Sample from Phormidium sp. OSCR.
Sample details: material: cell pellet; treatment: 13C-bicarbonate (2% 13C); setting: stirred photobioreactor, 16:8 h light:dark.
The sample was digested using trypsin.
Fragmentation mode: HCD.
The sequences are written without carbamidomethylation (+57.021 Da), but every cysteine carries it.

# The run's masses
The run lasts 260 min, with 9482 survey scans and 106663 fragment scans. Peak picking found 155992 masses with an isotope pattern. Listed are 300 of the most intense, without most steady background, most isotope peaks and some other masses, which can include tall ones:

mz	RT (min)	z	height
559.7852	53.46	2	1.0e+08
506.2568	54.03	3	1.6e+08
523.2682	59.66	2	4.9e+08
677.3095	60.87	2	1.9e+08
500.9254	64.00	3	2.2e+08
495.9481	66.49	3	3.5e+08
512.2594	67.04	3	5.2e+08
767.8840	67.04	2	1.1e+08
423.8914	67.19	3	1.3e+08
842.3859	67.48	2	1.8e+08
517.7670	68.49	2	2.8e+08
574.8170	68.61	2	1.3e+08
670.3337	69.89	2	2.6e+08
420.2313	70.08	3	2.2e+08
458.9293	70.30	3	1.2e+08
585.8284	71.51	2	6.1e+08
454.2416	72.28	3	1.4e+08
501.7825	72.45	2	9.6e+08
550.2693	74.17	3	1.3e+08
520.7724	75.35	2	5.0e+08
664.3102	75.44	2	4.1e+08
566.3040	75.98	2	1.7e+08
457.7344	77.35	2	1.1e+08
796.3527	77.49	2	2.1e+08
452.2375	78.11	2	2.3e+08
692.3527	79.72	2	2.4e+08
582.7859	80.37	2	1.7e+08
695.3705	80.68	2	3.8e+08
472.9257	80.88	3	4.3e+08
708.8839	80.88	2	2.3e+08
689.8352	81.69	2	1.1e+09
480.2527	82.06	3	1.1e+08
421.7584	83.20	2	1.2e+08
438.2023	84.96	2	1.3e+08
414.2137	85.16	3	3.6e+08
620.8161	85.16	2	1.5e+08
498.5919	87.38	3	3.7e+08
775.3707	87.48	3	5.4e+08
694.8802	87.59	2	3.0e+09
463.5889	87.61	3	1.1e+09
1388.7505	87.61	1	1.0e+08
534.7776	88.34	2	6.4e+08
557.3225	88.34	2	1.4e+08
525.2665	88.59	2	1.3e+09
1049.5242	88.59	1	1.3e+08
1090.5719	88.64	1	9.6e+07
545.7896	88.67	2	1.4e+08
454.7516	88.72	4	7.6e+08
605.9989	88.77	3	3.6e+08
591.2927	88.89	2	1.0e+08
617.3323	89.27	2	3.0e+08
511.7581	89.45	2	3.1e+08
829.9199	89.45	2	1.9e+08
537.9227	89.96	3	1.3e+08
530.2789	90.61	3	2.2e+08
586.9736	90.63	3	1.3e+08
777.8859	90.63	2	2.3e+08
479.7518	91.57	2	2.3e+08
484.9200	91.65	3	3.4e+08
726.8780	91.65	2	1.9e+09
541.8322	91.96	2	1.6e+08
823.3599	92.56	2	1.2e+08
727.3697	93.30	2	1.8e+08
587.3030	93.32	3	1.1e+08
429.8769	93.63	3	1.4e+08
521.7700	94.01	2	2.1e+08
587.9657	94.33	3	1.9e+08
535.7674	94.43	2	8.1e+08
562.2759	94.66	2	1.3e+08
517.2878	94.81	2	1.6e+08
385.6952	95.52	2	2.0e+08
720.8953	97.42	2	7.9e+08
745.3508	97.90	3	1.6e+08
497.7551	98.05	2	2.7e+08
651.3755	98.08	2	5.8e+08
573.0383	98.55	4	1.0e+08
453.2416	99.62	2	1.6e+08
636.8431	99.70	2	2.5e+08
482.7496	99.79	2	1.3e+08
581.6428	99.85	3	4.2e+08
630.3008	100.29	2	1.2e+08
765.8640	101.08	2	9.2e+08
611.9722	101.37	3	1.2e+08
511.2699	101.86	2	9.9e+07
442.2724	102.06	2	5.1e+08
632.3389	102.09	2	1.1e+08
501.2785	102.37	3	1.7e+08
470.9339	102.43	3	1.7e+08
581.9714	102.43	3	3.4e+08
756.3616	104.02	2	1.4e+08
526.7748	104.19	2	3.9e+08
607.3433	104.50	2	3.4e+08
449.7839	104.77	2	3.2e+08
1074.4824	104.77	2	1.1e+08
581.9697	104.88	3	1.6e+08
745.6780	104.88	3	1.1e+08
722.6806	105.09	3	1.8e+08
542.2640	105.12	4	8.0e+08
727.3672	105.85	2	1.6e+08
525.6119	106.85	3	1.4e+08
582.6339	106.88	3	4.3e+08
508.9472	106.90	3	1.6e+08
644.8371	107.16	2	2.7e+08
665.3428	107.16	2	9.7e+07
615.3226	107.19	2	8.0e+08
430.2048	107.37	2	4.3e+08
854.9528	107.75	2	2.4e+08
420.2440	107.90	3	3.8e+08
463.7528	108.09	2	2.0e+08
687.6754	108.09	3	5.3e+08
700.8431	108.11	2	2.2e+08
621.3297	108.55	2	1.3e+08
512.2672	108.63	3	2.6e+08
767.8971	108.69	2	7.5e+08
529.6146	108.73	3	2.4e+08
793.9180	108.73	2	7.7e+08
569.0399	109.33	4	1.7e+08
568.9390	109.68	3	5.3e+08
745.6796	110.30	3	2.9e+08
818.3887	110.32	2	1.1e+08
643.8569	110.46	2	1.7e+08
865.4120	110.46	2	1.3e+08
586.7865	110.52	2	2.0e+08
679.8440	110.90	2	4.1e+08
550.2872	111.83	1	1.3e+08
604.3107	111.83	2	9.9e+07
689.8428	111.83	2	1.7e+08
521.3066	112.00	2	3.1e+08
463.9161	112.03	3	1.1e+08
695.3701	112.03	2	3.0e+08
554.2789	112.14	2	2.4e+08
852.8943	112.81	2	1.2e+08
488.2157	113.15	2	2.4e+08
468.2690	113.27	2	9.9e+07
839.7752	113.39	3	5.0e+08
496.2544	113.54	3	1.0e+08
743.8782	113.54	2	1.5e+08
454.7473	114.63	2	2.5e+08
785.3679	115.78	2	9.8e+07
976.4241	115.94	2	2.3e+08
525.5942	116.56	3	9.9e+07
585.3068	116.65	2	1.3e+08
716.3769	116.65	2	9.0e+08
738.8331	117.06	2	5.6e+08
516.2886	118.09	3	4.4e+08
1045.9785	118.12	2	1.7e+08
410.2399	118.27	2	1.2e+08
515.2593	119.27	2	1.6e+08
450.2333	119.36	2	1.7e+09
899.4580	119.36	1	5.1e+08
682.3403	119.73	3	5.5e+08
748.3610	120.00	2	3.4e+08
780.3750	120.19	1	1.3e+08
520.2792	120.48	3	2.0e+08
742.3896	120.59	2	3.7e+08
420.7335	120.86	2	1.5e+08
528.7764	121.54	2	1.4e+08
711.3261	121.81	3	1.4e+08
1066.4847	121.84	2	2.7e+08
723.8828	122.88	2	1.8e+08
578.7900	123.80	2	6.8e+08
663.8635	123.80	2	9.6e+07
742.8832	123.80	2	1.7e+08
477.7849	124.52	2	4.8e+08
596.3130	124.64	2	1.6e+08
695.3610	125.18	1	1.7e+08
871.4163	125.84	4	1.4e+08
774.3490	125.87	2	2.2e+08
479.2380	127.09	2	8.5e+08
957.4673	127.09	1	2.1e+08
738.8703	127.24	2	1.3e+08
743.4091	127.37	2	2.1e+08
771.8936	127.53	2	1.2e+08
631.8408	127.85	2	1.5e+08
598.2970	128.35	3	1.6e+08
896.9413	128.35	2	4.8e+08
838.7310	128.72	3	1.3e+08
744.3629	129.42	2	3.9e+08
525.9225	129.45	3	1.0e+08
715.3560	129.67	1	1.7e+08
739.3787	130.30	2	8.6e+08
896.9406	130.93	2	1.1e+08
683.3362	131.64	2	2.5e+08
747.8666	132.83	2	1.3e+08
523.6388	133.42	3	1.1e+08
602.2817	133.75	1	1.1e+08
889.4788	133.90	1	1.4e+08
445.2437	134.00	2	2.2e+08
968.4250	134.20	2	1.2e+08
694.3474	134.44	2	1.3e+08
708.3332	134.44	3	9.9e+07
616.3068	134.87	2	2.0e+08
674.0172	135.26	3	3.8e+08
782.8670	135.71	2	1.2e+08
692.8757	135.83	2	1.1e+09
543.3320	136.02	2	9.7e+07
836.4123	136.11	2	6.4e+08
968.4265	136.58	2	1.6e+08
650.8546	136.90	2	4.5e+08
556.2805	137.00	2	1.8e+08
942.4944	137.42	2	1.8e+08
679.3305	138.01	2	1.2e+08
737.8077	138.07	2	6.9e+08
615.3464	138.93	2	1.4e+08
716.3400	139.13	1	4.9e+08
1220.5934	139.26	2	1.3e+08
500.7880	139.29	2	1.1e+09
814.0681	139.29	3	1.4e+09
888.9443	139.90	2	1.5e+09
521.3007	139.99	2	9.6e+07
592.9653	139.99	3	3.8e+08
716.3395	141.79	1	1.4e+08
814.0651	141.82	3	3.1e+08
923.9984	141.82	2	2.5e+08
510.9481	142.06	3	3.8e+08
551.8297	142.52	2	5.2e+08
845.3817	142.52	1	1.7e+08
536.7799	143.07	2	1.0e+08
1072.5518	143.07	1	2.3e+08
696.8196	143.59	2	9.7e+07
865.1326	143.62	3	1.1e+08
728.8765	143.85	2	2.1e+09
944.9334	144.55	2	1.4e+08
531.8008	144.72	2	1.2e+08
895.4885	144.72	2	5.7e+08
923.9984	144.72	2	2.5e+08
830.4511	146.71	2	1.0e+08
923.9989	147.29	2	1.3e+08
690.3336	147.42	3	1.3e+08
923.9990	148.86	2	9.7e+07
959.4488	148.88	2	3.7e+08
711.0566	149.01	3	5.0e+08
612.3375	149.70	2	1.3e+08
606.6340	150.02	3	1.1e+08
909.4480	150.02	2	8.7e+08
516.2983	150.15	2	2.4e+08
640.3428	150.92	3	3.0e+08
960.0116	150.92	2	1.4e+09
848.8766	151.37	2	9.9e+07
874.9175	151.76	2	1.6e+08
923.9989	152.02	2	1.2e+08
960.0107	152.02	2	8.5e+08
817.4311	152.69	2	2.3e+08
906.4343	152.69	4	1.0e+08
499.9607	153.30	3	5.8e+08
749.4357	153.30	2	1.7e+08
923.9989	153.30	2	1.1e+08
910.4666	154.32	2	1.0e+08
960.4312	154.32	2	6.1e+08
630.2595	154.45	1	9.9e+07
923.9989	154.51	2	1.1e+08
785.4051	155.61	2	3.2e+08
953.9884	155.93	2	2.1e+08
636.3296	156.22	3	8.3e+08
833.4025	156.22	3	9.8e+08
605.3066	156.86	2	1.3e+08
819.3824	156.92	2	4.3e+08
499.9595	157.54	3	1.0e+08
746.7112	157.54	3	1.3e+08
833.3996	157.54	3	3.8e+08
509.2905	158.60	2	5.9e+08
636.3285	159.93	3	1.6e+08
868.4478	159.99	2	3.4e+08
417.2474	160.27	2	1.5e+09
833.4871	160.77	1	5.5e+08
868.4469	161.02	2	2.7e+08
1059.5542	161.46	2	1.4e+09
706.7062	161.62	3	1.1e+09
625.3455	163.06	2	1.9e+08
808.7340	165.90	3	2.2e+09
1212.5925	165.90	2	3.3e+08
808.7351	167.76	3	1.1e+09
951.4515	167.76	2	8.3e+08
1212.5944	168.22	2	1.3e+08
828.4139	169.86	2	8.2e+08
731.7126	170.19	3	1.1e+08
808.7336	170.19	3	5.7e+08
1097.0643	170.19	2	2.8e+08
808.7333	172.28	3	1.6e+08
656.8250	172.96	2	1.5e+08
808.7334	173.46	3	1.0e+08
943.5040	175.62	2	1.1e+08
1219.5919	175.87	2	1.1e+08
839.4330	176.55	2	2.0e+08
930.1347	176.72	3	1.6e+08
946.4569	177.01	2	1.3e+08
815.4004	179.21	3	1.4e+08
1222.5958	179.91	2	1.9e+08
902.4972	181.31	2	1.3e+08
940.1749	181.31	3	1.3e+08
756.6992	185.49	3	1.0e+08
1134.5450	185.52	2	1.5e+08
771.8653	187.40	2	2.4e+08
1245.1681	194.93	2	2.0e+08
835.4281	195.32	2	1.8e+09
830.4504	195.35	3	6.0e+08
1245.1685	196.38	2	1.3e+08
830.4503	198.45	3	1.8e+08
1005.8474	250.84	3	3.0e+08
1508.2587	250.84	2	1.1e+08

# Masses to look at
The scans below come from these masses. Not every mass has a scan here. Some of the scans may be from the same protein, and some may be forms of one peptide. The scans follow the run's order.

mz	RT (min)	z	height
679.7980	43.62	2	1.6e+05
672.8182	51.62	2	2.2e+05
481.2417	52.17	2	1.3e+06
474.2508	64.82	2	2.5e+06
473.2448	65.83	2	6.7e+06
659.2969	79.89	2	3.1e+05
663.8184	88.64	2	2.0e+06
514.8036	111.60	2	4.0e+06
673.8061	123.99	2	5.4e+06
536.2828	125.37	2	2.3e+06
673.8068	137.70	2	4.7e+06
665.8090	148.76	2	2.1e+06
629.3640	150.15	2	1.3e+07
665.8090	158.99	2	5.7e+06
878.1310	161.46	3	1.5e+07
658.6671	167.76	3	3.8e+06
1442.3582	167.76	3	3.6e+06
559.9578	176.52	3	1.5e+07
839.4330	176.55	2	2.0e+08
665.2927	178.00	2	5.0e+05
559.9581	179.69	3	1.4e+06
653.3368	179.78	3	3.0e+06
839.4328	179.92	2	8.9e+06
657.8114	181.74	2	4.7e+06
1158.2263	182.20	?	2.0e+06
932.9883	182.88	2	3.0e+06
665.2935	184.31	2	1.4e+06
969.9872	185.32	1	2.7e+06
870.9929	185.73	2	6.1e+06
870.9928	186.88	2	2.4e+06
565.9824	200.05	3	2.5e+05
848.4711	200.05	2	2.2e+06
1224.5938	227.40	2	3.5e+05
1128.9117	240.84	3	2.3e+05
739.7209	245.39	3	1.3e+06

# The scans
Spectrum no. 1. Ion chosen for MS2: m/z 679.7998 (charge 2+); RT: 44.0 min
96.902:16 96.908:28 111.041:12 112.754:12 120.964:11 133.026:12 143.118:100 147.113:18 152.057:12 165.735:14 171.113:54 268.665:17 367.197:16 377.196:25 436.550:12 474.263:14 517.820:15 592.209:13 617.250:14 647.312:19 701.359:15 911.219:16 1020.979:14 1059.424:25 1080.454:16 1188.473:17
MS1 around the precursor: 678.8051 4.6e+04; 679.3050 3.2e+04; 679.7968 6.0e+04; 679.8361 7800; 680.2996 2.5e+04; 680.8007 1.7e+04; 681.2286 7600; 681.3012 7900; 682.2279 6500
Best match: AVESCQTTDGYK (leaning, 75%)
Fragment ions:
a2	143.118
b2	171.113
y1	147.113
y10	1188.473
y3	367.197

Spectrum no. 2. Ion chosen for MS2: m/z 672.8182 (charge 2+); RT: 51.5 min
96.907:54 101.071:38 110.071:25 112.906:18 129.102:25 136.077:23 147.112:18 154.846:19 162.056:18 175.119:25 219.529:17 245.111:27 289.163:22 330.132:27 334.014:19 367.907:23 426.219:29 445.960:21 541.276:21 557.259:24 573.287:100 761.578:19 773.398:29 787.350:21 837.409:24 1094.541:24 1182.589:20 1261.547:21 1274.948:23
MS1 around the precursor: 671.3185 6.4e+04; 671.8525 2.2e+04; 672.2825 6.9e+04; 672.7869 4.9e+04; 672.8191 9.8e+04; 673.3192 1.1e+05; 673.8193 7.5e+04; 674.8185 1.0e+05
Best match: VDDNQTVFHNR (confident, 99%)
Fragment ions:
y4	573.287
imm Q	101.071
y3	426.219
y6	773.398
b3	330.132
imm H	110.071
y1	175.119
y9-NH3++	557.259
y2	289.163

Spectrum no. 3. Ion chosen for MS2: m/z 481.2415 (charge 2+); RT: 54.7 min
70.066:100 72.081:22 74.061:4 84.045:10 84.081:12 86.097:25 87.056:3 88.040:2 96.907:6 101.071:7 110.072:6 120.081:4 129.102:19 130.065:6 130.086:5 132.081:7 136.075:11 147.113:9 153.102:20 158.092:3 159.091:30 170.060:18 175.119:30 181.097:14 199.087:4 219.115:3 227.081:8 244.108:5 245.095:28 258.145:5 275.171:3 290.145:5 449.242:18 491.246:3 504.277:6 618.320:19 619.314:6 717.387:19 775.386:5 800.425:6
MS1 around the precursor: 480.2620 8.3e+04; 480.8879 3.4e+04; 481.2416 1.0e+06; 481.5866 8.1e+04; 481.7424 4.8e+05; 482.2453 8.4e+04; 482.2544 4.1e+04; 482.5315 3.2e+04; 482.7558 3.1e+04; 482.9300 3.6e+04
Best match: PM(ox)VNTIDR (confident, 99%)
Fragment ions:
imm P	70.066
y1	175.119
b2	245.095
imm L/I	86.097
imm V	72.081
y6	717.387
y5	618.320
precursor-CH4SO++	449.242
b2-CH4SO	181.097
b2-H2O	227.081
y4	504.277
y7-CH4SO	800.425
y2	290.145
imm T	74.061
y1-NH3	158.092
imm N	87.056
imm D	88.040

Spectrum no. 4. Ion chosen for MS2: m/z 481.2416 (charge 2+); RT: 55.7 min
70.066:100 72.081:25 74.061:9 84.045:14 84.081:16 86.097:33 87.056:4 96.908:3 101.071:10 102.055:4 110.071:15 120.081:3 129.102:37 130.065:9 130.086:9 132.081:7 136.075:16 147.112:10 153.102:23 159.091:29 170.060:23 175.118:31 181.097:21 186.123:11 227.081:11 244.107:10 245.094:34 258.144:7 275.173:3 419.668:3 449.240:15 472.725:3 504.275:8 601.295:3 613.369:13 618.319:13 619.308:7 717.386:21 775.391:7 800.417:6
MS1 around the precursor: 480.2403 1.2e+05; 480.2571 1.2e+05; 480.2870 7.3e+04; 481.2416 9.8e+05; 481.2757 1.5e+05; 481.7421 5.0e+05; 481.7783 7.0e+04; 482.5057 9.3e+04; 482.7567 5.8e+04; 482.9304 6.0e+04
Same precursor as scan 3. Shared peaks include that scan's b2, y1, y4, y5 and y6.
Best match: PM(ox)VNTIDR (confident, 99%)
Fragment ions:
imm P	70.066
b2	245.094
imm L/I	86.097
y1	175.118
imm V	72.081
y6	717.386
b2-CH4SO	181.097
precursor-CH4SO++	449.240
y5	618.319
b2-H2O	227.081
imm T	74.061
y4	504.275
y7-CH4SO	800.417
imm N	87.056
precursor-NH3++	472.725
y5-NH3	601.295

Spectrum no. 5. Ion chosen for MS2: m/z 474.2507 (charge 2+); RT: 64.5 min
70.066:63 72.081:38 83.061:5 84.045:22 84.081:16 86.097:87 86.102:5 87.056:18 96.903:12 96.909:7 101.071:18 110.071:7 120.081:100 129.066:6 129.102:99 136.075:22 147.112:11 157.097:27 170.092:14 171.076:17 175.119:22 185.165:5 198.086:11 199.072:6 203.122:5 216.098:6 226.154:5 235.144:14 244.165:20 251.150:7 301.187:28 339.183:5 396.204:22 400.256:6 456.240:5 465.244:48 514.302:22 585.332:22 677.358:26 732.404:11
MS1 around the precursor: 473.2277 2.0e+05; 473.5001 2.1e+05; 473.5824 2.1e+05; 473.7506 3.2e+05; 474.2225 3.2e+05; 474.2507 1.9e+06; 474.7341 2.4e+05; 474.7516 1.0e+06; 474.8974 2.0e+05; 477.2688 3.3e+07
Best match: QSFANVGPK (confident, 99%)
Fragment ions:
imm F	120.081
y1-H2O	129.102
imm P	70.066
precursor-H2O++	465.244
imm V	72.081
y3	301.187
int(VG)	157.097
imm Q-NH3	84.045
y6	585.332
y5	514.302
y2	244.165
imm N	87.056
a1	101.071
imm K-NH3	84.081
y7	732.404
b2-H2O	198.086
y1	147.112
b2-NH3	199.072
y4	400.256
b2	216.098
y2-H2O	226.154

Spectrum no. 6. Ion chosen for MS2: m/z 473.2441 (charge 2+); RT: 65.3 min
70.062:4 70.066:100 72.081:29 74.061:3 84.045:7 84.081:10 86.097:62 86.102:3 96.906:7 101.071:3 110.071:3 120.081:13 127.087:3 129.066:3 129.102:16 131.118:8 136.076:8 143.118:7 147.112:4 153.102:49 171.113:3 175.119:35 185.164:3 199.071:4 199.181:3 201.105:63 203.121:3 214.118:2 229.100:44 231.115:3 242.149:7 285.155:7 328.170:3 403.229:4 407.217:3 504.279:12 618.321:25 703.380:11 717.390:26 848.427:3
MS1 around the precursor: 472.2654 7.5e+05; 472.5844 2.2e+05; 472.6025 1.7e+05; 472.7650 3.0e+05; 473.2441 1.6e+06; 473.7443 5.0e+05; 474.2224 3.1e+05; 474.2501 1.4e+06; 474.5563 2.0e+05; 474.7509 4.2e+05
Against scan 3, the neutral mass is about 15.99 Da lighter. Shared peaks include that scan's y1, y4, y5 and y6. Moved by the same mass: that scan's b2 to 229.100.
Best match: PMVNTIDR (confident, 99%)
Fragment ions:
imm P	70.066
a2	201.105
imm L/I	86.097
b2	229.100
y1	175.119
imm V	72.081
y6	717.390
y5	618.321
y4	504.279
y3	403.229
int(MV)	231.115
int(MV-CO)	203.121
b3	328.170
imm T	74.061
y7	848.427
int(VN)	214.118

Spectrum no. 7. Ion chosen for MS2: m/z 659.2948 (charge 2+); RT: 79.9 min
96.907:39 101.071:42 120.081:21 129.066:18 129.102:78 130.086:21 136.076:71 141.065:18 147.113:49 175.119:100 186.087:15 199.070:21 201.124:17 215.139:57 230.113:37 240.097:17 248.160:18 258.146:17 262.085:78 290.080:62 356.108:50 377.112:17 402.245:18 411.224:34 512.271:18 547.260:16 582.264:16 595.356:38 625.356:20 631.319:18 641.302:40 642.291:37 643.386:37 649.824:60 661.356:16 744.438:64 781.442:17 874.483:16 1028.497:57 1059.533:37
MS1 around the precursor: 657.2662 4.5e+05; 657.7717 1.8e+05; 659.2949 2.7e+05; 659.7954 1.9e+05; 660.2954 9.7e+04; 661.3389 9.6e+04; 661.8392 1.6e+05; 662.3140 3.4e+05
Best match: CESCGVLTYTK (confident, 99%)
Fragment ions:
a2	262.085
y1-H2O	129.102
imm Y	136.076
b2	290.080
y9	1028.497
y1	147.113
y3	411.224
y1-NH3	130.086
y5	625.356
y2	248.160
y4	512.271
b3	377.112
y7	781.442

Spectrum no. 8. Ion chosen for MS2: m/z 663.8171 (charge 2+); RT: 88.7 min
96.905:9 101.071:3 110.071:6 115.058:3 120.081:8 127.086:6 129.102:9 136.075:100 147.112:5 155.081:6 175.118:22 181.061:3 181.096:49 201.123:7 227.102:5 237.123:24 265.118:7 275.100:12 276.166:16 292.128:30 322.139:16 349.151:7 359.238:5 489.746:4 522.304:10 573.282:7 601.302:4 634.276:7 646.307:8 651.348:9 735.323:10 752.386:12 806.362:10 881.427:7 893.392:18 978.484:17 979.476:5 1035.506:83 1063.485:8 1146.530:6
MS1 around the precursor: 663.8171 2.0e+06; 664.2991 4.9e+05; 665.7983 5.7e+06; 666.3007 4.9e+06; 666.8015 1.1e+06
Best match: YQGPETEYAIR (fairly confident, 95%) / YQGPETEYALR (doubtful, 5%)
The I/L forms fit the peaks equally well.
From: Zinc metalloprotease (Osc7112_1192, K9VE17, Phormidium nigroviride)
Fragment ions for the first candidate:
imm Y	136.075
y9	1035.506
b2	292.128
y1	175.118
y8	978.484
b2-NH3	275.100
y6	752.386
y4	522.304
y5	651.348
y10-H2O++	573.282
y7	881.427
b3	349.151
y10-NH3	1146.530
int(GP)	155.081
int(GP-CO)	127.086
int(PE)	227.102
y3	359.238
y8++	489.746
imm Q	101.071
Probable co-eluting peptide: TYGLSATGDADTR, charge 2, m/z 664.31; its peaks: b2 265.118, y2 276.166, b3 322.139, y6 634.276, y7 735.323, y8 806.362, y9 893.392

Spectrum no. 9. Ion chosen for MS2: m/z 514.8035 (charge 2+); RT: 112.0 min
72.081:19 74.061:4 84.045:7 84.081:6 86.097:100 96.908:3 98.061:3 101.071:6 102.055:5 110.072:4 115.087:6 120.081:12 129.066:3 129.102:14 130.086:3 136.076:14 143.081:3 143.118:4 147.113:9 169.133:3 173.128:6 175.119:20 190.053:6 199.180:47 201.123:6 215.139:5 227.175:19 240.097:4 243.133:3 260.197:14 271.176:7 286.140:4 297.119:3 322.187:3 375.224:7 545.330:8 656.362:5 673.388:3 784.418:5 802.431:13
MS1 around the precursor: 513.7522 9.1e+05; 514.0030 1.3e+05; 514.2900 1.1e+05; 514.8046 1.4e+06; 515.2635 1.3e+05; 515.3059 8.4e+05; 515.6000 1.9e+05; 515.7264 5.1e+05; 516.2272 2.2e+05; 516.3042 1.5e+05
Best match: LLEQGIDLK (confident, 99%)
Fragment ions:
imm L/I	86.097
a2	199.180
b2	227.175
y2	260.197
y1-H2O	129.102
y7	802.431
y1	147.113
y5	545.330
y3	375.224
imm E-H2O	84.045
imm Q	101.071
imm K-NH3	84.081
imm E	102.055
int(LE-CO)	215.139
y7-H2O	784.418
y6-NH3	656.362
int(GID)	286.140
int(LE)	243.133
y1-NH3	130.086
y6	673.388

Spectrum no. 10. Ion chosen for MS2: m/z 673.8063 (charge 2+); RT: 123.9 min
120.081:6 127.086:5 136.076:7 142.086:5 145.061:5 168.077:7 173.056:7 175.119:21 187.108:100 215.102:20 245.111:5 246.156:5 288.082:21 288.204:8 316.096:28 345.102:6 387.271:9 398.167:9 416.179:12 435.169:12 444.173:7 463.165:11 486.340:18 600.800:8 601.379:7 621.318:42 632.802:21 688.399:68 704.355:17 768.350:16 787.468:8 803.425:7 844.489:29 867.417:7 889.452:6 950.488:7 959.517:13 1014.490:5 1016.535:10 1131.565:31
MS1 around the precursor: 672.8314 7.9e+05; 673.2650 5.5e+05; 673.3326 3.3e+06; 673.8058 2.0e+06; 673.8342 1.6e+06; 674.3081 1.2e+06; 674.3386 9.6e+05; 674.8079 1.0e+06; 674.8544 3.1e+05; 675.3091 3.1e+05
Best match: QGM(ox)FVM(ox)PFMAR (confident, 99%)
Fragment ions:
y5	621.318
b3-NH3	316.096
y1	175.119
y6-CH4SO	704.355
y6	768.350
b4-NH3	463.165
y7	867.417
y8-CH4SO	950.488
b2-H2O	168.077
y7-CH4SO	803.425
imm F	120.081
y8	1014.490
y2	246.156

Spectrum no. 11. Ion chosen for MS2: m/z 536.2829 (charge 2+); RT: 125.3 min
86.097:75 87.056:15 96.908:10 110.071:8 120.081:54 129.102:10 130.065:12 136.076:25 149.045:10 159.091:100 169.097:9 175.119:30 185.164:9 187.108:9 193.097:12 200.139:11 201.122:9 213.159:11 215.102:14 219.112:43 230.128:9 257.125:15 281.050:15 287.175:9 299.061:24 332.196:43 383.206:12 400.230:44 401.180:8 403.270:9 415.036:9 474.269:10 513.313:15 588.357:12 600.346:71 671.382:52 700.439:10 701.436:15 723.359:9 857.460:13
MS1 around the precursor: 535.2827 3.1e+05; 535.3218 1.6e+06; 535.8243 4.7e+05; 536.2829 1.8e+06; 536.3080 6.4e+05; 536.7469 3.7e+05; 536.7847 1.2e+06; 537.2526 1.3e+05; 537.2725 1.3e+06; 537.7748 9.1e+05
Best match: VN(deam)WASLPGAR (confident, 98%)
Fragment ions:
imm W	159.091
imm L/I	86.097
y6	600.346
y7	671.382
y4	400.230
y1	175.119
y5	513.313
b2	215.102
y8	857.460
y4-NH3	383.206
int(SL)	201.122
a2	187.108
b3	401.180

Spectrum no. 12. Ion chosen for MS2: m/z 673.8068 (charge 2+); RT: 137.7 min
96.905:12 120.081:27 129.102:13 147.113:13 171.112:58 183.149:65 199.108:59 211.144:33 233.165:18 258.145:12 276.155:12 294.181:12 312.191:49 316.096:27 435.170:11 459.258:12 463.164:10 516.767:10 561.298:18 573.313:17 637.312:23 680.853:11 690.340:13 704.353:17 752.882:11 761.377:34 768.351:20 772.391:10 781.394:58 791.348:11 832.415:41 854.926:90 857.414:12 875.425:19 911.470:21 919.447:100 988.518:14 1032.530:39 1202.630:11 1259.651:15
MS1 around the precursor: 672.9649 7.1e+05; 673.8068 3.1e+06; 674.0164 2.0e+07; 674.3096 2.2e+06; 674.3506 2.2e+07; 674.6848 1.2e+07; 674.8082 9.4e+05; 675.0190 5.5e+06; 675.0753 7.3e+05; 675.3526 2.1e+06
Best match: QGM(ox)FVMPFM(ox)AR (tentative, 60%)
Fragment ions:
b3-NH3	316.096
imm F	120.081
y5	637.312
y6	768.351
y6-CH4SO	704.353
y5-CH4SO	573.313
b4-NH3	463.164
Probable co-eluting peptide: TPIFGGSTGGLLSAAEREEK, charge 3, m/z 674.02; its peaks: y1 147.113, b2 199.108, y2 276.155, b3 312.191, b4 459.258, y4 561.298, y5 690.340, y6 761.377, y7 832.415, b10 875.425, y8 919.447, y9 1032.530, y11 1202.630, y12 1259.651

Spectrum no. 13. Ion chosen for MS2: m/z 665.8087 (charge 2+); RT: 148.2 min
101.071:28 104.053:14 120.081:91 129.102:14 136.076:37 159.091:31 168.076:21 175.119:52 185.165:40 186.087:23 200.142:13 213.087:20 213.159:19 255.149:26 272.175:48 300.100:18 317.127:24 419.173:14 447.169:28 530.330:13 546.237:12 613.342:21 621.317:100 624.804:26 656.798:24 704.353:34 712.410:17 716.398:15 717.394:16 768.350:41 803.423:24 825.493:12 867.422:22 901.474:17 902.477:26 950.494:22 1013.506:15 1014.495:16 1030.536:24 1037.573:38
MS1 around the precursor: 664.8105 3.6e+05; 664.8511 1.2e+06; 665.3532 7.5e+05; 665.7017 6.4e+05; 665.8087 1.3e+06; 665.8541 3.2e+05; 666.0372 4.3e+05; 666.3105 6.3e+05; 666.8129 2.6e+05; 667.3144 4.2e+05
Compared with scan 10, the neutral mass is about 16.00 Da lighter. The peaks in common include scan 10's y1, y5, y6, y7 and y8.
Best match: QGMFVM(ox)PFMAR (confident, 99%)
Fragment ions:
y5	621.317
imm F	120.081
y1	175.119
y6	768.350
y6-CH4SO	704.353
a1	101.071
b4-NH3	447.169
precursor-H2O++	656.798
b3	317.127
y7-CH4SO	803.423
b2	186.087
y7	867.422
y8-CH4SO	950.494
b2-H2O	168.076
b3-NH3	300.100
y8	1014.495
imm M	104.053
b5-NH3	546.237

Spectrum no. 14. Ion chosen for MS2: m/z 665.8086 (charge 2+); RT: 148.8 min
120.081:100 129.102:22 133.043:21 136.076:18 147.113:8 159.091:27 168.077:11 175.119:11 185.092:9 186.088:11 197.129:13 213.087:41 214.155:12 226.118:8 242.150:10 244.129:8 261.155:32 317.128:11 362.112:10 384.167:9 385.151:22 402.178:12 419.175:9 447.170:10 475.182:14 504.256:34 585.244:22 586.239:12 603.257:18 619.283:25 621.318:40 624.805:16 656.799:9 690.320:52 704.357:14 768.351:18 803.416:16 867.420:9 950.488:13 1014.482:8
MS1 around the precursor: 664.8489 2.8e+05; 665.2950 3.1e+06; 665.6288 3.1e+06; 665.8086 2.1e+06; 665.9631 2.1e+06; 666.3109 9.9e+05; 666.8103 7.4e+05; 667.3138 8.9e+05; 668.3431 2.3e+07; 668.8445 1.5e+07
Same precursor as scan 13. The peaks in common include that scan's b2, b3, y1, y5, y6, y7 and y8.
Best match: QGMFVM(ox)PFMAR (confident, 99%)
Fragment ions:
imm F	120.081
y5	621.318
y6	768.351
y6-CH4SO	704.357
y8-CH4SO	950.488
b2	186.088
b2-H2O	168.077
b3	317.128
y1	175.119
b4-NH3	447.170
precursor-H2O++	656.799
y7	867.420
y8	1014.482

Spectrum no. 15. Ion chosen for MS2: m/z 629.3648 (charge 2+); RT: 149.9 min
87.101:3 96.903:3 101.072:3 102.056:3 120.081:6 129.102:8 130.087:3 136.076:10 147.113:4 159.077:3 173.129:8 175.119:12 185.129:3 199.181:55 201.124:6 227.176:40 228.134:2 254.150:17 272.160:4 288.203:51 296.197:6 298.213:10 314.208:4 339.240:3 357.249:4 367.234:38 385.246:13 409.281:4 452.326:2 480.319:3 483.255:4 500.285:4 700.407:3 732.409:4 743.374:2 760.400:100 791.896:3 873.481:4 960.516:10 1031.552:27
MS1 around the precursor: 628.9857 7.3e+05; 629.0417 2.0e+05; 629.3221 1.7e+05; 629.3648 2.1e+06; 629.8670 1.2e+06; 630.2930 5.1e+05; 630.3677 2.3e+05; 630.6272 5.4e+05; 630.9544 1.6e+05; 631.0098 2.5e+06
Best match: IIASIPYPDIR (confident, 99%)
Fragment ions:
y6	760.400
a2	199.181
y2	288.203
b2	227.176
b4-H2O	367.234
y9	1031.552
int(IAS-H2O)	254.150
b4	385.246
y1	175.119
imm Y	136.076
y8	960.516
b3	298.213
int(SI-CO)	173.129
int(SI)	201.124
y4	500.285
int(IAS)	272.160
y4-NH3	483.255
a4	357.249
y7	873.481
b5-H2O	480.319
int(IA)	185.129
int(AS)	159.077
y6-NH3	743.374

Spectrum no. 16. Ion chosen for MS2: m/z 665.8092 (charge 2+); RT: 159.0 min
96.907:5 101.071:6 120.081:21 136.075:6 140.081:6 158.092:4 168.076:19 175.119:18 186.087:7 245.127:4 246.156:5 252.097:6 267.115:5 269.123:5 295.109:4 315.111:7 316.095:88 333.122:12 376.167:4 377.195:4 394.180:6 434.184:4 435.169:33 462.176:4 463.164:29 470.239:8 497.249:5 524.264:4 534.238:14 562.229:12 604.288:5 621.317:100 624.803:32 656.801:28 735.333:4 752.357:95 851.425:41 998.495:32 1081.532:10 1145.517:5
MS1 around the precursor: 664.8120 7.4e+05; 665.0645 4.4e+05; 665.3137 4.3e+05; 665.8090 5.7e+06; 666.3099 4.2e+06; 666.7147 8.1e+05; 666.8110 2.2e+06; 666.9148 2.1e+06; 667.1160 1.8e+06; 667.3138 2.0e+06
The same precursor as scan 13, but 11 min later. A modification may sit on another residue here, which would move the fragments between the two sites. Recurring here: that scan's b2, y1 and y5.
Best match: QGM(ox)FVMPFMAR (confident, 99%)
Fragment ions:
y5	621.317
y6	752.357
b3-NH3	316.095
y7	851.425
y8	998.495
b4-NH3	463.164
precursor-H2O++	656.801
imm F	120.081
b2-H2O	168.076
y1	175.119
b3	333.122
b5-NH3	562.229
y9-CH4SO	1081.532
b3-H2O	315.111
b2	186.087
a1	101.071
int(M(ox)FV)	394.180
y2	246.156
int(M(ox)F-CO)	267.115
y5-NH3	604.288
b3-CH4SO	269.123
y4	524.264
b4-H2O	462.176
y3	377.195
a2	158.092
int(MPF)	376.167
int(M(ox)F)	295.109
int(PF)	245.127
y6-NH3	735.333

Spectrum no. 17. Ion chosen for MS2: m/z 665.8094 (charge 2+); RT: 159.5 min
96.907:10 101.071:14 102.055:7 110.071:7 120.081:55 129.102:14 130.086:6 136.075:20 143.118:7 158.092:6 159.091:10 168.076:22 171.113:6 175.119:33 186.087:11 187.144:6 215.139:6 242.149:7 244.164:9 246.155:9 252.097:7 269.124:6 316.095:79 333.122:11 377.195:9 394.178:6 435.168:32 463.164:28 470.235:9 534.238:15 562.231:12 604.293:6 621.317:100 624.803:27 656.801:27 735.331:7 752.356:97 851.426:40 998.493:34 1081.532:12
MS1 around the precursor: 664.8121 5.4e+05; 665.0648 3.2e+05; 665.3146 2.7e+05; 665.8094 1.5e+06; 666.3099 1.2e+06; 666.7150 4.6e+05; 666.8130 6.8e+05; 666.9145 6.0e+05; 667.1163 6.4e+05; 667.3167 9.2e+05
Same precursor as scan 16. Shared peaks include that scan's b3, y1, y2, y3, y5, y6, y7 and y8.
Best match: QGM(ox)FVMPFMAR (confident, 99%)
Fragment ions:
y5	621.317
y6	752.356
b3-NH3	316.095
imm F	120.081
y7	851.426
y8	998.493
y1	175.119
b4-NH3	463.164
precursor-H2O++	656.801
b2-H2O	168.076
a1	101.071
b5-NH3	562.231
y9-CH4SO	1081.532
b2	186.087
b3	333.122
y3	377.195
y2	246.155
y6-NH3	735.331
b3-CH4SO	269.124
int(M(ox)FV)	394.178
a2	158.092
y5-NH3	604.293

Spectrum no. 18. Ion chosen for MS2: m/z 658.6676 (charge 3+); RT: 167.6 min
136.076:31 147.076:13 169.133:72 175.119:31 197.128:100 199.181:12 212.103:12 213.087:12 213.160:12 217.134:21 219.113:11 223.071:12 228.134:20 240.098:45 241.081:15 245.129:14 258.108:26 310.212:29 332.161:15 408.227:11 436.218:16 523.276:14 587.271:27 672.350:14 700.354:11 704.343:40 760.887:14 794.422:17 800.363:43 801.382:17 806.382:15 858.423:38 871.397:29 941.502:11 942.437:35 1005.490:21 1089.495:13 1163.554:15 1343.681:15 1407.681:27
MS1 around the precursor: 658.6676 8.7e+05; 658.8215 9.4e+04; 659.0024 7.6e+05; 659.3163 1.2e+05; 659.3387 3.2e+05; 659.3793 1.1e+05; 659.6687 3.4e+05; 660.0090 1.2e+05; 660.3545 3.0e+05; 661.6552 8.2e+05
Best match: EQPVLPFSAFGTLGM(ox)AHR (confident, 99%)
Fragment ions:
b2-H2O	240.098
y13++	704.343
y8	858.423
y1	175.119
int(PVL)	310.212
y5	587.271
y13	1407.681
b2	258.108
y9	1005.490
y8-CH4SO	794.422
b4-H2O	436.218
y13-CH4SO	1343.681
b2-NH3	241.081
int(PFS)	332.161
y11	1163.554
y14++	760.887
y5-CH4SO	523.276
y6	700.354
Probable co-eluting peptide: GGLFAAPDFYMK, charge 2, m/z 658.82; its peaks: b3 228.134, y6 800.363, y7 871.397, y8 942.437

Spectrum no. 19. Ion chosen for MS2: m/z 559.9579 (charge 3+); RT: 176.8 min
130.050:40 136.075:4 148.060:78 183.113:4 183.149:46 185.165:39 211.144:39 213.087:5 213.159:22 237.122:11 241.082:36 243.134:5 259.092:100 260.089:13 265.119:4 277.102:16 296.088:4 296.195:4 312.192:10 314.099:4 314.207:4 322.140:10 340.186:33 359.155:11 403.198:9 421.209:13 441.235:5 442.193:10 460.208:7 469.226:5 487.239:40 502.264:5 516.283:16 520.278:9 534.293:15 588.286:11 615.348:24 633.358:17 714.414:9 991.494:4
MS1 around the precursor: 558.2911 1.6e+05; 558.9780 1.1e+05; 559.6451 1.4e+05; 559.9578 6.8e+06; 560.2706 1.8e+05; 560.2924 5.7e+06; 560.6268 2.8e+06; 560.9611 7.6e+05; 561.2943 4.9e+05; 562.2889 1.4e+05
Best match: LVTYGVVSGDVTPIEE (confident, 99%)
Fragment ions:
y2-H2O	259.092
y1	148.060
int(PI-CO)	183.149
y4	487.239
y1-H2O	130.050
int(PI)	211.144
a2	185.165
int(PIE)	340.186
b6-H2O	615.348
b2	213.159
b6	633.358
b5-H2O	516.283
y2	277.102
b5	534.293
int(VTYG)	421.209
int(SGD)	260.089
y5	588.286
int(VSGD)	359.155
int(TY-CO)	237.122
int(TYG)	322.140
int(TPI)	312.192
b7-H2O	714.414
int(TPIE)	441.235
int(IE)	243.134
y4-H2O	469.226
b3-H2O	296.195
imm Y	136.075
int(TY)	265.119
b3	314.207

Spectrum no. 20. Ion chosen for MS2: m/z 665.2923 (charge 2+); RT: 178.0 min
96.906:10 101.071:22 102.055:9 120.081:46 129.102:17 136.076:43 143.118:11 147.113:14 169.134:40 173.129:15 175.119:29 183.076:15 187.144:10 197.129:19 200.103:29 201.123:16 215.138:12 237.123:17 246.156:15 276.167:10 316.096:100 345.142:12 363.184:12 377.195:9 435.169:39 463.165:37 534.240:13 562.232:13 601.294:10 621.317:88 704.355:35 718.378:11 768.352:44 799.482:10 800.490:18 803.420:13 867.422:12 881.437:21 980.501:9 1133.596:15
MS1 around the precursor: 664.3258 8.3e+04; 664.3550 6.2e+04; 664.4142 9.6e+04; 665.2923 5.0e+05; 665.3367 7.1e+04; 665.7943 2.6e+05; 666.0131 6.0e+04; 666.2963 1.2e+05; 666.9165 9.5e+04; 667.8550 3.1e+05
Compared with scan 14, this peptide measures about 1.03 Da lighter. Shared peaks include that scan's y1, y5, y6 and y7. Moved by the same mass: scan 14's b3 to 316.096.
Best match: (pyro)-QGM(ox)FVM(ox)PFMAR (confident, 99%)
Fragment ions:
b3	316.096
y5	621.317
imm F	120.081
y6	768.352
a4	435.169
b4	463.165
y6-CH4SO	704.355
y1	175.119
imm Q	101.071
y2	246.156
a5	534.240
b5	562.232
y7-CH4SO	803.420
y7	867.422
y3	377.195

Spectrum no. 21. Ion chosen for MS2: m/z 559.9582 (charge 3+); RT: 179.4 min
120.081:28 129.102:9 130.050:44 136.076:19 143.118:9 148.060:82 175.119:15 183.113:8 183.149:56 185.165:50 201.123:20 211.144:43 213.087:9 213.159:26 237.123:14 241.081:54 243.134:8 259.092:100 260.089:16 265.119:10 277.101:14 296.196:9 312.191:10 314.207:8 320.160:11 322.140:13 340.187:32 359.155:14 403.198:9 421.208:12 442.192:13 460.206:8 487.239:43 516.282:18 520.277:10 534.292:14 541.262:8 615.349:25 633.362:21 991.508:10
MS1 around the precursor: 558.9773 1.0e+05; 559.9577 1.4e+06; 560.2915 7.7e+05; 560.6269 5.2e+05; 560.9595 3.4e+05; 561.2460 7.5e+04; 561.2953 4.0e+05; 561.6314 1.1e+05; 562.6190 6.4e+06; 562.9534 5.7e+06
The same precursor as scan 19, but 3 min later. Shared peaks include that scan's b2, b3, b5, b6, y1, y2 and y4.
Best match: LVTYGVVSGDVTPIEE (confident, 99%)
Fragment ions:
y2-H2O	259.092
y1	148.060
int(PI-CO)	183.149
a2	185.165
y1-H2O	130.050
int(PI)	211.144
y4	487.239
int(PIE)	340.187
b2	213.159
b6-H2O	615.349
b6	633.362
int(VT)	201.123
imm Y	136.076
b5-H2O	516.282
int(SGD)	260.089
int(TY-CO)	237.123
b5	534.292
int(VSGD)	359.155
y2	277.101
int(TYG)	322.140
int(VTYG)	421.208
int(YGV)	320.160
b10	991.508
int(TPI)	312.191
int(TY)	265.119
b3-H2O	296.196
b3	314.207
int(IE)	243.134
int(VT-H2O)	183.113

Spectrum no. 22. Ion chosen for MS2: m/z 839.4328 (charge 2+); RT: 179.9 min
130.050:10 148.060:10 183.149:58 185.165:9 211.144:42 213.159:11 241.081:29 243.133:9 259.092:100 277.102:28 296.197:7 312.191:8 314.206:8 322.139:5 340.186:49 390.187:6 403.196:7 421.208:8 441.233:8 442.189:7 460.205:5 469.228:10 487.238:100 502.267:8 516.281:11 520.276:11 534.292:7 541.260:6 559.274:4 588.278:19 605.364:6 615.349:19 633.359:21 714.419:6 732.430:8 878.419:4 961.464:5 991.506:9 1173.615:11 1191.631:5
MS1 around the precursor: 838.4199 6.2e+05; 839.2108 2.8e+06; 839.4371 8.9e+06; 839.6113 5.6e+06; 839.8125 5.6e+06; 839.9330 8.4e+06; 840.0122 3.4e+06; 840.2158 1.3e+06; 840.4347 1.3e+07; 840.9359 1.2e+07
Same neutral mass as scan 19, in a different charge state, but 3 min later. The peaks in common include scan 19's b2, b3, b5, b6, y1, y2 and y4.
Best match: LVTYGVVSGDVTPIEE (confident, 99%)
Fragment ions:
y4	487.238
y2-H2O	259.092
int(PI-CO)	183.149
int(PIE)	340.186
int(PI)	211.144
y2	277.102
b6	633.359
b6-H2O	615.349
b5-H2O	516.281
b2	213.159
b12-H2O	1173.615
y1	148.060
y1-H2O	130.050
y4-H2O	469.228
b10	991.506
int(IE)	243.133
a2	185.165
int(VTYG)	421.208
b7	732.430
int(TPI)	312.191
b3	314.206
int(TPIE)	441.233
b5	534.292
b3-H2O	296.197
a6	605.364
b7-H2O	714.419
y3	390.187
int(TYG)	322.139
b12	1191.631

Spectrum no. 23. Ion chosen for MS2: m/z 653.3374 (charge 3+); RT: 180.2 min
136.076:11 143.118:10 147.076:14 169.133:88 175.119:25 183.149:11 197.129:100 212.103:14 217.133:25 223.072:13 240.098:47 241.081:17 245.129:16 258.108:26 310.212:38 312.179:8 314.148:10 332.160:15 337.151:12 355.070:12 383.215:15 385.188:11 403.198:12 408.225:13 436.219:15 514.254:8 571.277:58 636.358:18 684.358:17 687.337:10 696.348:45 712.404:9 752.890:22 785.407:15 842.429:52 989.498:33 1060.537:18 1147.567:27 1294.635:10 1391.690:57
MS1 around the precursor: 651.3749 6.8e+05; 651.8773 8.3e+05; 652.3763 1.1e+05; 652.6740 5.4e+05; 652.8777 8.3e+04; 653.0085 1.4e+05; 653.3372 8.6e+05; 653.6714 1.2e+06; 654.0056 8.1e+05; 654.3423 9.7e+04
Compared with scan 18, this peptide measures about 15.99 Da lighter. Recurring here: scan 18's b2 and y1. Shifted by that mass: scan 18's y5 to 571.277, y6 to 684.358, y8 to 842.429, y9 to 989.498, y11 to 1147.567.
Best match: EQPVLPFSAFGTLGMAHR (confident, 99%)
Fragment ions:
int(PV)	197.129
int(PV-CO)	169.133
y5	571.277
y13	1391.690
y8	842.429
b2-H2O	240.098
y13++	696.348
int(PVL)	310.212
y9	989.498
y11	1147.567
b2	258.108
int(PF-CO)	217.133
y1	175.119
y14++	752.890
y10	1060.537
y6	684.358
b2-NH3	241.081
int(PF)	245.129
y7	785.407
b4-H2O	436.219
int(PFS)	332.160
y3	383.215
int(PFSA)	403.198
b3-H2O	337.151
y12	1294.635
int(PFS-H2O)	314.148
y13-H2O++	687.337
y2	312.179
y4	514.254

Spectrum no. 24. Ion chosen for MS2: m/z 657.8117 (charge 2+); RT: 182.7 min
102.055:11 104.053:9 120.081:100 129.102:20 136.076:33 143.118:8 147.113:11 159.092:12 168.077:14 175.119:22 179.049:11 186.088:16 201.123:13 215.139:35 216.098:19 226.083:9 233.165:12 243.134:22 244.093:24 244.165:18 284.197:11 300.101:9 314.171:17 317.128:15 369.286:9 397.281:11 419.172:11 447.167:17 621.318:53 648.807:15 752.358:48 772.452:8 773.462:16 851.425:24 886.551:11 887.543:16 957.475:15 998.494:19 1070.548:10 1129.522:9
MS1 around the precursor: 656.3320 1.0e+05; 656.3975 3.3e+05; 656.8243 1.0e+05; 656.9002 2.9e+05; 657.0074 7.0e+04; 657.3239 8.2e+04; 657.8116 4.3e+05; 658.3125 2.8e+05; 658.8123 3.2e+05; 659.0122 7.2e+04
Against scan 14, the neutral mass is about 15.99 Da lighter. Shared peaks include scan 14's b2, b3, y1 and y5. Shifted by that mass: that scan's y6 to 752.358, y7 to 851.425, y8 to 998.494.
Best match: QGMFVMPFMAR (confident, 99%)
Fragment ions:
imm F	120.081
y5	621.318
y6	752.358
y7	851.425
y1	175.119
y8	998.494
b4-NH3	447.167
b2	186.088
b3	317.128
precursor-H2O++	648.807
b2-H2O	168.077
imm M	104.053
b3-NH3	300.101

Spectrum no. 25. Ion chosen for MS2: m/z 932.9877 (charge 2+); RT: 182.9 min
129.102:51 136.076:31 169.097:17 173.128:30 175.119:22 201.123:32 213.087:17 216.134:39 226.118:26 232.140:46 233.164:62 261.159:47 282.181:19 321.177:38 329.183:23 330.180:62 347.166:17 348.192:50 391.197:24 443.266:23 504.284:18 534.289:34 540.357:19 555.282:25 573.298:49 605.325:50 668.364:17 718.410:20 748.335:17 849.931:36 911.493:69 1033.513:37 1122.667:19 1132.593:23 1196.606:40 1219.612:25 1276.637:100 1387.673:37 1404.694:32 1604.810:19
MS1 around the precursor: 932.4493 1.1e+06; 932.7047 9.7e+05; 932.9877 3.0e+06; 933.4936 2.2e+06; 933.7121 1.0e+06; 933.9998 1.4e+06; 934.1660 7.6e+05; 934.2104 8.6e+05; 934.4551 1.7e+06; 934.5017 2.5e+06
Best match: FLSLQGSVDEAIANVSKS (confident, 99%)
Fragment ions:
y13	1276.637
b3-H2O	330.180
a2	233.164
y6	605.325
b3	348.192
b2	261.159
y2-H2O	216.134
y3	321.177
y14-NH3	1387.673
y10	1033.513
y5	534.289
int(LS)	201.123
y14	1404.694
int(LS-CO)	173.128
y12	1219.612
b4-H2O	443.266
int(SLQ)	329.183
y11	1132.593
y7	718.410
y16	1604.810

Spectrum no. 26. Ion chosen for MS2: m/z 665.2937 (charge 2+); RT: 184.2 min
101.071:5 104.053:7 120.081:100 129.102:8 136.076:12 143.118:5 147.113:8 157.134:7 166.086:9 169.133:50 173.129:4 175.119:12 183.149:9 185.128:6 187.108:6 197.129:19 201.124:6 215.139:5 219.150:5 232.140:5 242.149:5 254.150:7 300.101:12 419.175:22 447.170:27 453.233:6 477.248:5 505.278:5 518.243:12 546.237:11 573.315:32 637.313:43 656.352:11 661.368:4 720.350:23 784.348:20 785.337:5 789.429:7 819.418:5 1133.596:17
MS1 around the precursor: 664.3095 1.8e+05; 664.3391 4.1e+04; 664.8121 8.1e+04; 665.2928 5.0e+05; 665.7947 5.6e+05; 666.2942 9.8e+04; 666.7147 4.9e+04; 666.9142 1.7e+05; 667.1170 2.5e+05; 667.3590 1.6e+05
Best match: (pyro)-QGMFVM(ox)PFM(ox)AR (confident, 99%)
Fragment ions:
imm F	120.081
y5	637.313
y5-CH4SO	573.315
b4	447.170
y6-CH4SO	720.350
a4	419.175
y6	784.348
y1	175.119
a5	518.243
b3	300.101
b5	546.237
imm M	104.053
imm Q	101.071
y7-CH4SO	819.418

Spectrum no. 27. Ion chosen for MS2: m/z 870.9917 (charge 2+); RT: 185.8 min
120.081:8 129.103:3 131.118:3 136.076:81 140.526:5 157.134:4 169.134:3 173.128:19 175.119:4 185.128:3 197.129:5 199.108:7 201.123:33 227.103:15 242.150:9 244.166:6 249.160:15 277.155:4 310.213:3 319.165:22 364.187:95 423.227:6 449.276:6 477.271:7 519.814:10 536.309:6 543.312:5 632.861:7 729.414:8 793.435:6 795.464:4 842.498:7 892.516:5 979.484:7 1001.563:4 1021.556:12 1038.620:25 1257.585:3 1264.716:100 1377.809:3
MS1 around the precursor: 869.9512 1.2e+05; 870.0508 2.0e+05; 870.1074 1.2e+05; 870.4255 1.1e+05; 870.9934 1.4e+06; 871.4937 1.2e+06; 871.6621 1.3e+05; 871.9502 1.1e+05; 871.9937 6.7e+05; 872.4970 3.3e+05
Best match: SLYIPEPVISVAVEPK (confident, 99%)
Fragment ions:
y12	1264.716
b3	364.187
imm Y	136.076
b2	201.123
y10	1038.620
a2	173.128
int(LY-CO)	249.160
int(PE)	227.103
y10++	519.814
y7	729.414
int(PE-CO)	199.108
y12++	632.861
b4	477.271
y8	842.498
int(PEPVI)	536.309
int(PEPV)	423.227
a4	449.276
y2	244.166
y5	543.312
int(PV)	197.129
int(LY)	277.155
y13	1377.809
int(PVI)	310.213
y1-H2O	129.103
int(PV-CO)	169.134

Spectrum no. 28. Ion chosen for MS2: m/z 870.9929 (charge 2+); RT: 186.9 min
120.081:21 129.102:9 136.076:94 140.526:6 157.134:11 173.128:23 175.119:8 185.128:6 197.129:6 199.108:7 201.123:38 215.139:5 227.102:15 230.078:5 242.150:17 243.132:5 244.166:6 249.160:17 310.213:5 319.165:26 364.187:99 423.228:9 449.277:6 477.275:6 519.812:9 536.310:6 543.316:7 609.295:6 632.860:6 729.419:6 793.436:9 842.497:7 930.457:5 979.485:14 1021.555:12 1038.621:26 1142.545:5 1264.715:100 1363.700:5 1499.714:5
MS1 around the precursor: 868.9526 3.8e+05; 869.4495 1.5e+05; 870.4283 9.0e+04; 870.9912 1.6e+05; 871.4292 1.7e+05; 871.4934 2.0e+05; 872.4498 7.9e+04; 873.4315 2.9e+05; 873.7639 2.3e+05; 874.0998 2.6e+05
Same precursor as scan 27. The peaks in common include scan 27's y2, y5, y7, y8, y10, y10++, y12 and y12++.
Best match: SLYIPEPVISVAVEPK (confident, 99%)
Fragment ions:
y12	1264.715
b3	364.187
imm Y	136.076
b2	201.123
y10	1038.621
a2	173.128
int(PE)	227.102
y10++	519.812
y1-H2O	129.102
int(PE-CO)	199.108
y8	842.497
y5	543.316
y2	244.166
int(PV)	197.129
a4	449.277
y12++	632.860
y7	729.419
b4	477.275
int(PEPVI)	536.310
int(PVI)	310.213

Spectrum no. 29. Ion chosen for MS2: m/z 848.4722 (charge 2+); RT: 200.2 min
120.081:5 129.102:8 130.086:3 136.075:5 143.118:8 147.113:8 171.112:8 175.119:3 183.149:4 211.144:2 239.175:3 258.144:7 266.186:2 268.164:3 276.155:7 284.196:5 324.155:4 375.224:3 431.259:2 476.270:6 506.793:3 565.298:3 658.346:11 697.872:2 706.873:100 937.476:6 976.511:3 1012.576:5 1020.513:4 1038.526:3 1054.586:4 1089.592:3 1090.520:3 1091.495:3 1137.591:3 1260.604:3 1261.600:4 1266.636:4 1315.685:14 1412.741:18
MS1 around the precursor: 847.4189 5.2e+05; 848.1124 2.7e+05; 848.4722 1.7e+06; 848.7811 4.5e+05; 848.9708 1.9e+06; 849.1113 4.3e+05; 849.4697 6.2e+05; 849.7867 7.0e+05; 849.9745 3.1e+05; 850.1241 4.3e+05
Best match: GLLPPELQSWVTVEK (confident, 99%)
Fragment ions:
y12++	706.873
y12	1412.741
y11	1315.685
y11++	658.346
a2	143.118
b2	171.112
y1-H2O	129.102
y1	147.113
y2	276.155
y2-H2O	258.144
y4	476.270
b3	284.196
int(LP-CO)	183.149
int(PPE)	324.155
y9	1089.592
y1-NH3	130.086
y3	375.224
int(PPELQ)	565.298
y8	976.511
int(LP)	211.144
y12-H2O++	697.872
b3-H2O	266.186

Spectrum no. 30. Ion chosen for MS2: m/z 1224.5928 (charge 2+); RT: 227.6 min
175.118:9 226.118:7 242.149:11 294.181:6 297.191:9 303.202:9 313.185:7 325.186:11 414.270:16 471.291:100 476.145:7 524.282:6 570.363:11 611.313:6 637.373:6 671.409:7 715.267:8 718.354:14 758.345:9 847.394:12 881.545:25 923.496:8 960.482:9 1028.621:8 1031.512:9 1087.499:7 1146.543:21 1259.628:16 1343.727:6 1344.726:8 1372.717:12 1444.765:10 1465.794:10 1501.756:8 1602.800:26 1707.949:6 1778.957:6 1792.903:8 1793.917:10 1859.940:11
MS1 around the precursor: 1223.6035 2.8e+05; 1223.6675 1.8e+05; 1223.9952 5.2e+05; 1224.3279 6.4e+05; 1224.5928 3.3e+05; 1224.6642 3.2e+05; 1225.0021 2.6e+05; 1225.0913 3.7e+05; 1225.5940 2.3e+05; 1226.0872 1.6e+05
Best match: IDCEAGSITELIDALEGSCPGIK (fairly confident, 90%)
Fragment ions:
y15	1602.800
y11	1146.543
y4	414.270
y12	1259.628
y7	718.354
y13	1372.717
y8	847.394
y18	1859.940
y9	960.482
y10	1031.512
b7-H2O	715.267
y14	1501.756
int(DCEA)	476.145

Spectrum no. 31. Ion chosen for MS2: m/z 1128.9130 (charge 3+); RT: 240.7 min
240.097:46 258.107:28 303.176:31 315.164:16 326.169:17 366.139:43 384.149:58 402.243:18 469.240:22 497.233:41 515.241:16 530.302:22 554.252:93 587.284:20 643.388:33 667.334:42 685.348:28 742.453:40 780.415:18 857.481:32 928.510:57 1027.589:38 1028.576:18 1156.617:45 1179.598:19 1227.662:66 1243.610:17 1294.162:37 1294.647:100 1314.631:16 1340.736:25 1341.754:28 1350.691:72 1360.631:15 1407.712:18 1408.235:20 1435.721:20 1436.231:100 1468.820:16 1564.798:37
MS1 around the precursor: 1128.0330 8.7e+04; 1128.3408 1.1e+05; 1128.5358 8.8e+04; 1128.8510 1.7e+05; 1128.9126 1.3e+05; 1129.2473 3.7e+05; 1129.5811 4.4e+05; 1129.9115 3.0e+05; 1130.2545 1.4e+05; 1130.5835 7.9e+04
Best match: EQSGLGIITEVMDADDIEKIAEVADVLQVGAR (confident, 99%)
Fragment ions:
b6-H2O	554.252
y25++	1350.691
y12	1227.662
b4-H2O	384.149
y9	928.510
b2-H2O	240.097
y11	1156.617
b7-H2O	667.334
b5-H2O	497.233
y7	742.453
y10	1027.589
y24++	1294.162
y6	643.388
y8	857.481
y3	303.176
b2	258.107
b7	685.348
y13	1340.736
y5	530.302
y27++	1435.721
y4	402.243
b8-H2O	780.415
y23++	1243.610
int(SGLG)	315.164
b5	515.241
y14	1468.820

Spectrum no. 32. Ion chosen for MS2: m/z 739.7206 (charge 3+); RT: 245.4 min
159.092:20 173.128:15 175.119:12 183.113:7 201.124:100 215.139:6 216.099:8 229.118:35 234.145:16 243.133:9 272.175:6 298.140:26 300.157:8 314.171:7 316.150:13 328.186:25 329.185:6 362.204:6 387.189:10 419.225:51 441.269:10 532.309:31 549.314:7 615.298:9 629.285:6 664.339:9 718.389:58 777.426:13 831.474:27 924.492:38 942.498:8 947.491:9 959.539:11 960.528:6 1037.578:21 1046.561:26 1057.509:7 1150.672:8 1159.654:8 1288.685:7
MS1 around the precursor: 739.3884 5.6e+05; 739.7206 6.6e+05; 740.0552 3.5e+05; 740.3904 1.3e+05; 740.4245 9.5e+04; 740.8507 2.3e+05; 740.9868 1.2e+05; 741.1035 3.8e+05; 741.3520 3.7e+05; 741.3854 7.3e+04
Best match: DISLGEIEAELSQIWLGQSK at M+1 (confident, 99%)
Fragment ions:
a2	201.124
y6	718.389
y4	419.225
b2	229.118
y5	532.309
y7	831.474
y9	1046.561
b3-H2O	298.140
imm W	159.092
y2	234.145
b3	316.150
y8	959.539
int(SLGE)	387.189
int(EI)	243.133
b6	615.298
int(SQ)	216.099
y8-NH3	942.498
y10	1159.654
int(LGE)	300.157
int(IEA)	314.171
b10	1057.509
y11	1288.685
int(LSQ)	329.185
y3	362.204
int(EI-CO)	215.139

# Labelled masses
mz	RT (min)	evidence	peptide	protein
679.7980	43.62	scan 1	AVESCQTTDGYK (uncertain)	-
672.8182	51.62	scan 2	VDDNQTVFHNR	-
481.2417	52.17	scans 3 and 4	PM(ox)VNTIDR	-
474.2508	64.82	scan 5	QSFANVGPK	-
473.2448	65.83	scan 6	PMVNTIDR	-
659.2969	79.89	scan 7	CESCGVLTYTK	-
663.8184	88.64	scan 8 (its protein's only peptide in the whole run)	YQGPETEYAIR	Zinc metalloprotease (K9VE17) (rests on one peptide)
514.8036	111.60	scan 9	LLEQGIDLK	-
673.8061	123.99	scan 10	QGM(ox)FVM(ox)PFMAR	-
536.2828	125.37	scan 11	VN(deam)WASLPGAR	-
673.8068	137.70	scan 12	QGM(ox)FVMPFM(ox)AR (uncertain)	-
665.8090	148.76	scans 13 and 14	QGMFVM(ox)PFMAR	-
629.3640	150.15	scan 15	IIASIPYPDIR	-
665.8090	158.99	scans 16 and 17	QGM(ox)FVMPFMAR	-
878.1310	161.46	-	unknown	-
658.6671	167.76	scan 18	EQPVLPFSAFGTLGM(ox)AHR	-
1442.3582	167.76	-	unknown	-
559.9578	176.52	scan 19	LVTYGVVSGDVTPIEE	-
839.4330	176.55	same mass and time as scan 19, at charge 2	LVTYGVVSGDVTPIEE	-
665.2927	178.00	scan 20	(pyro)-QGM(ox)FVM(ox)PFMAR	-
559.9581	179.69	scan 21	LVTYGVVSGDVTPIEE	-
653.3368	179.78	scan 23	EQPVLPFSAFGTLGMAHR	-
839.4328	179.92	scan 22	LVTYGVVSGDVTPIEE	-
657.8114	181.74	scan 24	QGMFVMPFMAR	-
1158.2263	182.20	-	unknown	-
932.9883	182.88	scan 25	FLSLQGSVDEAIANVSKS	-
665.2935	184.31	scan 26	(pyro)-QGMFVM(ox)PFM(ox)AR	-
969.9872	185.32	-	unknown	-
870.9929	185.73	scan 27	SLYIPEPVISVAVEPK	-
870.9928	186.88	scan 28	SLYIPEPVISVAVEPK	-
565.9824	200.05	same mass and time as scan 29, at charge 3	GLLPPELQSWVTVEK	-
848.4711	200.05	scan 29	GLLPPELQSWVTVEK	-
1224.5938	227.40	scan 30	IDCEAGSITELIDALEGSCPGIK	-
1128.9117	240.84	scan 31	EQSGLGIITEVMDADDIEKIAEVADVLQVGAR	-
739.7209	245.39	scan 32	DISLGEIEAELSQIWLGQSK at M+1	-